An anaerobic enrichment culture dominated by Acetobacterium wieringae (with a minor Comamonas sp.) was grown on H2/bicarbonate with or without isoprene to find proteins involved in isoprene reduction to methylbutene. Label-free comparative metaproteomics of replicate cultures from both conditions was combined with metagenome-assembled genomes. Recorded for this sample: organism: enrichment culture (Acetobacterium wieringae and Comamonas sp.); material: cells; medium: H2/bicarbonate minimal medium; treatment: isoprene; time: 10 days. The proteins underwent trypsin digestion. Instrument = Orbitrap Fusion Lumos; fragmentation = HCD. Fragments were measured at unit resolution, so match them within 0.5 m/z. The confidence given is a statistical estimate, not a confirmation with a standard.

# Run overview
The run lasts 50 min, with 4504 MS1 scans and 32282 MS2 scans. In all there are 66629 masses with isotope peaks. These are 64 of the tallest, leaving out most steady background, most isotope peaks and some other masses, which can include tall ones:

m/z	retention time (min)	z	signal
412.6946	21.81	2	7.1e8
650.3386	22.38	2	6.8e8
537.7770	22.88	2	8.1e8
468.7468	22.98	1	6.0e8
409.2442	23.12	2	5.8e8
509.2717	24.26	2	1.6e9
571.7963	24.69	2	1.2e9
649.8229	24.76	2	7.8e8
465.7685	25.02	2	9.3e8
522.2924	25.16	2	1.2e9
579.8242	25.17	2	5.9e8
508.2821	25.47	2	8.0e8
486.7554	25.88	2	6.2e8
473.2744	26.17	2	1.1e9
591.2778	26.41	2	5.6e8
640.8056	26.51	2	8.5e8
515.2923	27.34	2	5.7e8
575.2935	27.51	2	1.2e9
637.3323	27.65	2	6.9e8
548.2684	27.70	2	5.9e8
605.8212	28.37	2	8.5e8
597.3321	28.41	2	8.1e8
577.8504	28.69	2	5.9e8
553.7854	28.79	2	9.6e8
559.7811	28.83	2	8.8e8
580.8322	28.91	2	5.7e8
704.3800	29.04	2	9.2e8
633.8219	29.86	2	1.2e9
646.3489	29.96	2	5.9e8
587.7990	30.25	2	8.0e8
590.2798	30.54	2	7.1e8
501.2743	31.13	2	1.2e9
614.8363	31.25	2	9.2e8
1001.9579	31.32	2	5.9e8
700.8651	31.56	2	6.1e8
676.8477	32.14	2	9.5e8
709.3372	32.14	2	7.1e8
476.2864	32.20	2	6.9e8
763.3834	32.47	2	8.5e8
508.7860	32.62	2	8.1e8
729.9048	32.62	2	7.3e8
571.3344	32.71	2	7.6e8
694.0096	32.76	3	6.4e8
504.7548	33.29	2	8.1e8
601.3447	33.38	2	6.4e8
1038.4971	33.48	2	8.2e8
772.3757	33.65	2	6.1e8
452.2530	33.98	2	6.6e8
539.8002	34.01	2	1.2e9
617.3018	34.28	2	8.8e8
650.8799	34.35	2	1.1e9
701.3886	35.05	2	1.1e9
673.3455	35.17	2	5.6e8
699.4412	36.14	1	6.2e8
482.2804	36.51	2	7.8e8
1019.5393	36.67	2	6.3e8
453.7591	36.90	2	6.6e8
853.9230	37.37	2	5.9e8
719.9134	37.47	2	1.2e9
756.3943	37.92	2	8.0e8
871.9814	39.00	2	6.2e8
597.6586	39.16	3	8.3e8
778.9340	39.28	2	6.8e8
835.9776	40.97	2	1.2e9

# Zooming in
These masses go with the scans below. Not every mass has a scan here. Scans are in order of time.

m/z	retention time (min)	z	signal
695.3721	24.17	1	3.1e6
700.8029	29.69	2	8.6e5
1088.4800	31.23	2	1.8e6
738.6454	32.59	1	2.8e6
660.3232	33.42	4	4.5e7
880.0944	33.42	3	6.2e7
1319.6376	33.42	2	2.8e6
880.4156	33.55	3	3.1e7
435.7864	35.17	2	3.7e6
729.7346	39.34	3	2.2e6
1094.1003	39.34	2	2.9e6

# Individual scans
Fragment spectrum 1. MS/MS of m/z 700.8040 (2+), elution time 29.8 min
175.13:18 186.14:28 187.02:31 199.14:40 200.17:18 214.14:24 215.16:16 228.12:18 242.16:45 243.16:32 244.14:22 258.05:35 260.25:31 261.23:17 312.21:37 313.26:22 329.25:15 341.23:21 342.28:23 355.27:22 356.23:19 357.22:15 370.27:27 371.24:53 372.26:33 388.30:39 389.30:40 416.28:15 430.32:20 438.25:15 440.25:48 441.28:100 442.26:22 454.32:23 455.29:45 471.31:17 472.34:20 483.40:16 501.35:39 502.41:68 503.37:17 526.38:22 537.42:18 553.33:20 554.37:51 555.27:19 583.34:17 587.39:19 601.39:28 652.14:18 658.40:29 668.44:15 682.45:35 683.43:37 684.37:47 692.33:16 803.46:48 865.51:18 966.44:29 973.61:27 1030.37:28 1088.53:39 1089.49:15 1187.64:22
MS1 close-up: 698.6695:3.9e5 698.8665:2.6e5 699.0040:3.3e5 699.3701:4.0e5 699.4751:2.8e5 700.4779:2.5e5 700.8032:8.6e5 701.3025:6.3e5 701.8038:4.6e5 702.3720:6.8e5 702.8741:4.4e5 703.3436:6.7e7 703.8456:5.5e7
Plausible peptides:
- DAALTDTM(+15.99)DFER: 55%
- N(+0.98)AAITDTM(+15.99)DFER: 5%
- none of these: 40%
Marked peaks for the leading candidate: 175.13 -> y1; 187.02 -> b2; 258.05 -> b3; 371.24 -> b4; 454.32 -> b5-H2O; 472.34 -> b5; 587.39 -> b6; 1030.37 -> y8

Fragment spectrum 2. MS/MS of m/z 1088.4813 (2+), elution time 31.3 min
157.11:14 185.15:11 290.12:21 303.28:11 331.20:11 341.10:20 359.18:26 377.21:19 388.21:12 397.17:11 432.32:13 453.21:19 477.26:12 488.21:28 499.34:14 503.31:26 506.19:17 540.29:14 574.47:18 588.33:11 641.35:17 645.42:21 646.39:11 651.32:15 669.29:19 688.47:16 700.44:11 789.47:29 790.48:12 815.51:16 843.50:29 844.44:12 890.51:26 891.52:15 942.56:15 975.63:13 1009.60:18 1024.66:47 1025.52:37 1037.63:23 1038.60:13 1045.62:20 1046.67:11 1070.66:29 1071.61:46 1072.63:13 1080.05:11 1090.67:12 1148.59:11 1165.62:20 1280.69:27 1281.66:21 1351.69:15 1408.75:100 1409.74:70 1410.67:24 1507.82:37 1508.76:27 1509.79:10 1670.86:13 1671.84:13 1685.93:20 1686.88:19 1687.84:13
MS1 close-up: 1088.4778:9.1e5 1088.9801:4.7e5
Plausible peptides:
- ESC(+57.02)EYVGADQFTTNAAEGVK: 99%
Marked peaks: 303.28 -> y3; 359.18 -> b3-H2O; 377.21 -> b3; 432.32 -> y4; 488.21 -> b4-H2O; 503.31 -> y5; 506.19 -> b4; 574.47 -> y6; 651.32 -> b5-H2O; 669.29 -> b5; 688.47 -> y7; 789.47 -> y8; 790.48 -> y8 13C; 890.51 -> y9; 891.52 -> y9 13C; 1037.63 -> y10; 1038.60 -> y10 13C; 1148.59 -> y11-NH3; 1165.62 -> y11; 1280.69 -> y12; 1281.66 -> y12 13C; 1351.69 -> y13; 1408.75 -> y14; 1409.74 -> y14 13C; 1507.82 -> y15; 1508.76 -> y15 13C; 1670.86 -> y16; 1671.84 -> y16 13C

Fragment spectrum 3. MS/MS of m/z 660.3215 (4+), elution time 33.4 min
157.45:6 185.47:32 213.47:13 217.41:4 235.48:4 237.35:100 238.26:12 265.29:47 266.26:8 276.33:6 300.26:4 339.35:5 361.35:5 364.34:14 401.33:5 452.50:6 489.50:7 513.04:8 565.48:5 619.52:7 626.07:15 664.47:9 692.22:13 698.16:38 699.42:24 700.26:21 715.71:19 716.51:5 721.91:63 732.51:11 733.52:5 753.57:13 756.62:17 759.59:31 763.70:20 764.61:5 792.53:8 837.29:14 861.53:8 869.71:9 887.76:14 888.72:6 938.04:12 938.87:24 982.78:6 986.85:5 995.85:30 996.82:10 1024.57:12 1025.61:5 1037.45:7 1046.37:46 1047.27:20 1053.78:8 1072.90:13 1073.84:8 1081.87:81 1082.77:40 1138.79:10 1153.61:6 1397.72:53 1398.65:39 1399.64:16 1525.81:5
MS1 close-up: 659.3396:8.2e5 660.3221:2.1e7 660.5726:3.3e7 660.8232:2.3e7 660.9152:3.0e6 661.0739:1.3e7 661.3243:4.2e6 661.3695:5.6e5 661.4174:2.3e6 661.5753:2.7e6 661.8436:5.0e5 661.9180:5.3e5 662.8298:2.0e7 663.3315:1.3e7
Plausible peptides:
- TYVIATDTTFKPFEYENEKGER: 99%
Marked peaks: 237.35 -> a2; 265.29 -> b2; 361.35 -> y3; 364.34 -> b3; 489.50 -> y4; 513.04 -> y8 2+; 626.07 -> y15 3+; 664.47 -> y16 3+; 698.16 -> y17 3+; 699.42 -> y11 2+; 732.51 -> y6; 733.52 -> y6 13C; 763.70 -> y12 2+; 792.53 -> y20 3+; 837.29 -> y13 2+; 861.53 -> y7; 887.76 -> y14 2+; 938.04 -> y15 2+; 995.85 -> y16 2+; 1024.57 -> y8; 1025.61 -> y8 13C; 1046.37 -> y17 2+; 1072.90 -> y18-H2O 2+; 1081.87 -> y18 2+; 1153.61 -> y9; 1397.72 -> y11; 1398.65 -> y11 13C; 1525.81 -> y12

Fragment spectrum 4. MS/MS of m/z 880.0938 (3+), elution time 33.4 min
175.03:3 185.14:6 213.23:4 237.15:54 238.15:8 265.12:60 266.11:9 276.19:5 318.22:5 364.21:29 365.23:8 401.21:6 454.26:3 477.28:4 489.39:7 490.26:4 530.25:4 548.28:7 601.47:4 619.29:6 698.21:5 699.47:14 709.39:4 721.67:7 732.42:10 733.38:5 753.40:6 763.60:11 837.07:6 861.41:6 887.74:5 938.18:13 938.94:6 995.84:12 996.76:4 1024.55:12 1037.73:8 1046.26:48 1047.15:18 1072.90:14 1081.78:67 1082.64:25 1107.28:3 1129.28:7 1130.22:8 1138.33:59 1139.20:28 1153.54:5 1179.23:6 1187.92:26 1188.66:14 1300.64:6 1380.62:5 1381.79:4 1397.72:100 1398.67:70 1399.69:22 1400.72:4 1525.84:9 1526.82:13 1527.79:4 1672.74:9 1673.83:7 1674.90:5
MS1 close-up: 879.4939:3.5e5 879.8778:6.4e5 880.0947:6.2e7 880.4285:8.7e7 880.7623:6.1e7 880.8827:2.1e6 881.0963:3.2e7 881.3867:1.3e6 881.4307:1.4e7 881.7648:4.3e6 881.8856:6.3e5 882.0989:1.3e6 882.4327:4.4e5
Same neutral mass as scan 3, at another charge and at about the same time. Recurring here: that scan's y12, y12 2+, y13 2+, y14 2+, y15 2+, y16 2+, y17 2+ and y18 2+.
Plausible peptides:
- TYVIATDTTFKPFEYENEKGER: 99%
Marked peaks: 175.03 -> y1; 237.15 -> a2; 265.12 -> b2; 364.21 -> b3; 365.23 -> b3 13C; 477.28 -> b4; 489.39 -> y4; 530.25 -> b5-H2O; 548.28 -> b5; 699.47 -> y11 2+; 732.42 -> y6; 733.38 -> y6 13C; 763.60 -> y12 2+; 837.07 -> y13 2+; 861.41 -> y7; 887.74 -> y14 2+; 938.18 -> y15 2+; 995.84 -> y16 2+; 1024.55 -> y8; 1046.26 -> y17 2+; 1081.78 -> y18 2+; 1129.28 -> y19-H2O 2+; 1138.33 -> y19 2+; 1153.54 -> y9; 1187.92 -> y20 2+; 1300.64 -> y10; 1380.62 -> y11-NH3; 1381.79 -> y11-NH3 13C; 1397.72 -> y11; 1398.67 -> y11 13C; 1525.84 -> y12; 1672.74 -> y13; 1673.83 -> y13 13C

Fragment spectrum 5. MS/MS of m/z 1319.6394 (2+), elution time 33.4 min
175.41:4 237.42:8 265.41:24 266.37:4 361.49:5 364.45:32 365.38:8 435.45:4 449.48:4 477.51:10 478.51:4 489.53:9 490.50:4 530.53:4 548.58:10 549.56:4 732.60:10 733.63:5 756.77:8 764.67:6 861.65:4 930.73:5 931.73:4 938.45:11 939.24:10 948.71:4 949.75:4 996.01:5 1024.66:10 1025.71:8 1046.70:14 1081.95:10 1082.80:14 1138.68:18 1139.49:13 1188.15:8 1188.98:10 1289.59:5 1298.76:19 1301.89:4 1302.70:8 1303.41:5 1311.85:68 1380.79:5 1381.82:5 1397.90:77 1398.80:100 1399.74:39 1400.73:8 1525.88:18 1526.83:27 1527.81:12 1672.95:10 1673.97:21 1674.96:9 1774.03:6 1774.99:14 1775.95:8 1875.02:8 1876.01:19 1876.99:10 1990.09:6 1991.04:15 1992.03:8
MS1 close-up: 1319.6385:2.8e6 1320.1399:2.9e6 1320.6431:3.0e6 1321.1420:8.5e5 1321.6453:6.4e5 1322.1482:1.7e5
Same neutral mass as scan 4, at another charge and at about the same time. Recurring here: that scan's y6, y7, y8, y11, y12, y13, y15 2+ and y18 2+.
Plausible peptides:
- TYVIATDTTFKPFEYENEKGER: 99%
Marked peaks: 175.41 -> y1; 237.42 -> a2; 265.41 -> b2; 361.49 -> y3; 364.45 -> b3; 365.38 -> b3 13C; 449.48 -> a4; 477.51 -> b4; 478.51 -> b4 13C; 489.53 -> y4; 490.50 -> y4 13C; 530.53 -> b5-H2O; 548.58 -> b5; 549.56 -> b5 13C; 732.60 -> y6; 733.63 -> y6 13C; 764.67 -> b7; 861.65 -> y7; 938.45 -> y15 2+; 948.71 -> b9-H2O; 1024.66 -> y8; 1025.71 -> y8 13C; 1081.95 -> y18 2+; 1380.79 -> y11-NH3; 1381.82 -> y11-NH3 13C; 1397.90 -> y11; 1525.88 -> y12; 1672.95 -> y13; 1774.03 -> y14; 1875.02 -> y15; 1990.09 -> y16

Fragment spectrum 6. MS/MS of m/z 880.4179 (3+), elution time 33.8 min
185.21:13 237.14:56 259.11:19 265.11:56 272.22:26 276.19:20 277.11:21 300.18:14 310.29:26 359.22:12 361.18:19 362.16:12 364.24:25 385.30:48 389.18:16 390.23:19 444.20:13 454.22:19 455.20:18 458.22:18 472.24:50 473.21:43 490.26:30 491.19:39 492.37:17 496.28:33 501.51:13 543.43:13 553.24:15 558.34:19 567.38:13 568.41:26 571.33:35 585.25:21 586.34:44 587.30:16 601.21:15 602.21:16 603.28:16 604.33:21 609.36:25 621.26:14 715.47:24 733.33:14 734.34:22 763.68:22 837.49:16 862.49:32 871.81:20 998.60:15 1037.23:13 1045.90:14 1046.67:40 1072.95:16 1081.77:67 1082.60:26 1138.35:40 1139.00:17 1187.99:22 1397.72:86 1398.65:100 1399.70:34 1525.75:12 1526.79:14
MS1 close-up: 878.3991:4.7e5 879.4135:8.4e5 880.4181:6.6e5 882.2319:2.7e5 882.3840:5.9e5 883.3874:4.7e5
Plausible peptides: unidentified

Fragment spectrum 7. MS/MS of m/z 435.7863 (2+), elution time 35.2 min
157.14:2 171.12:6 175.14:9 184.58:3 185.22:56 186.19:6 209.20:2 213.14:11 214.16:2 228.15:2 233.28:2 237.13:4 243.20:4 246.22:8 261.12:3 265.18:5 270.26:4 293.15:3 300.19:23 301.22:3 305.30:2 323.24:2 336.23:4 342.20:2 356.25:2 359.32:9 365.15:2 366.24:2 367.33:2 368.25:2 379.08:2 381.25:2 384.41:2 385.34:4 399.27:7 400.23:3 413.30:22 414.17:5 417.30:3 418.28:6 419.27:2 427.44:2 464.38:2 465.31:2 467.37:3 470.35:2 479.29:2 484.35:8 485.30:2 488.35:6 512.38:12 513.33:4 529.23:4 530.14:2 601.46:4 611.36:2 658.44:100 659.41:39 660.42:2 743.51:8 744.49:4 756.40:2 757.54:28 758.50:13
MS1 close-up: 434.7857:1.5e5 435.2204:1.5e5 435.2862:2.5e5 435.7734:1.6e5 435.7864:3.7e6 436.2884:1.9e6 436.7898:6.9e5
Plausible peptides:
- LVGLELVK: 99%
Marked peaks: 185.22 -> a2; 213.14 -> b2; 246.22 -> y2; 270.26 -> b3; 359.32 -> y3; 470.35 -> y4-H2O; 484.35 -> a5; 488.35 -> y4; 512.38 -> b5; 513.33 -> b5 13C; 601.46 -> y5; 658.44 -> y6; 659.41 -> y6 13C; 757.54 -> y7; 758.50 -> y7 13C

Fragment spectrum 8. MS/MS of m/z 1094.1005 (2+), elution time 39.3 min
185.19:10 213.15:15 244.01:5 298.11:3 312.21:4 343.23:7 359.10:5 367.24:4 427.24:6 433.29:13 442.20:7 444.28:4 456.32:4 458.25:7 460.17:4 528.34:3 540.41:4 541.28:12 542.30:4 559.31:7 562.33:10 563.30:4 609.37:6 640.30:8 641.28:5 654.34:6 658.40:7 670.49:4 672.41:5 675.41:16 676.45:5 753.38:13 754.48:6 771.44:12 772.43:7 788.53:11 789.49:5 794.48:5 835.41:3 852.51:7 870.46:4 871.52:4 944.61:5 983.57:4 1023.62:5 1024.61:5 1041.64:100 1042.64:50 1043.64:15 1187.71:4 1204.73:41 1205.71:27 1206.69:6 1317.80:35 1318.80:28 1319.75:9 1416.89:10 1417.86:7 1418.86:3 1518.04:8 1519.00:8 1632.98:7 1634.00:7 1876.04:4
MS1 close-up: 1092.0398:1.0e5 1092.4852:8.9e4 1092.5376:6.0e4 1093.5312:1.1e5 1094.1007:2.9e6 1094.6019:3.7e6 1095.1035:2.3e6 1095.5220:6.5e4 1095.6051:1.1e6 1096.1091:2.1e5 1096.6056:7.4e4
Plausible peptides:
- VIVDQDTVLYPGVILEGQTK: 99%
Marked peaks: 185.19 -> a2; 213.15 -> b2; 312.21 -> b3; 427.24 -> b4; 433.29 -> y4; 562.33 -> y5; 563.30 -> y5 13C; 658.40 -> y6-NH3; 670.49 -> b6; 675.41 -> y6; 676.45 -> y6 13C; 753.38 -> b7-H2O; 771.44 -> b7; 772.43 -> b7 13C; 788.53 -> y7; 789.49 -> y7 13C; 852.51 -> b8-H2O; 944.61 -> y9; 983.57 -> b9; 1023.62 -> y10-H2O; 1024.61 -> y10-NH3; 1041.64 -> y10; 1042.64 -> y10 13C; 1187.71 -> y11-NH3; 1204.73 -> y11; 1205.71 -> y11 13C; 1317.80 -> y12; 1318.80 -> y12 13C; 1416.89 -> y13; 1417.86 -> y13 13C; 1518.04 -> y14; 1519.00 -> y14 13C; 1632.98 -> y15; 1634.00 -> y15 13C; 1876.04 -> y17

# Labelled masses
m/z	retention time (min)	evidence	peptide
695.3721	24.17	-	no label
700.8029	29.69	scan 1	DAALTDTM(+15.99)DFER (uncertain)
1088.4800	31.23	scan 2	ESC(+57.02)EYVGADQFTTNAAEGVK
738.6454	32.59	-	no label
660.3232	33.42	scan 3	TYVIATDTTFKPFEYENEKGER
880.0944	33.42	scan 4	TYVIATDTTFKPFEYENEKGER
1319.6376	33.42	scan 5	TYVIATDTTFKPFEYENEKGER
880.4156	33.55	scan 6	no label
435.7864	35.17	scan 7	LVGLELVK
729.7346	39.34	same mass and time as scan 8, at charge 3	VIVDQDTVLYPGVILEGQTK
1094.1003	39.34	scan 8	VIVDQDTVLYPGVILEGQTK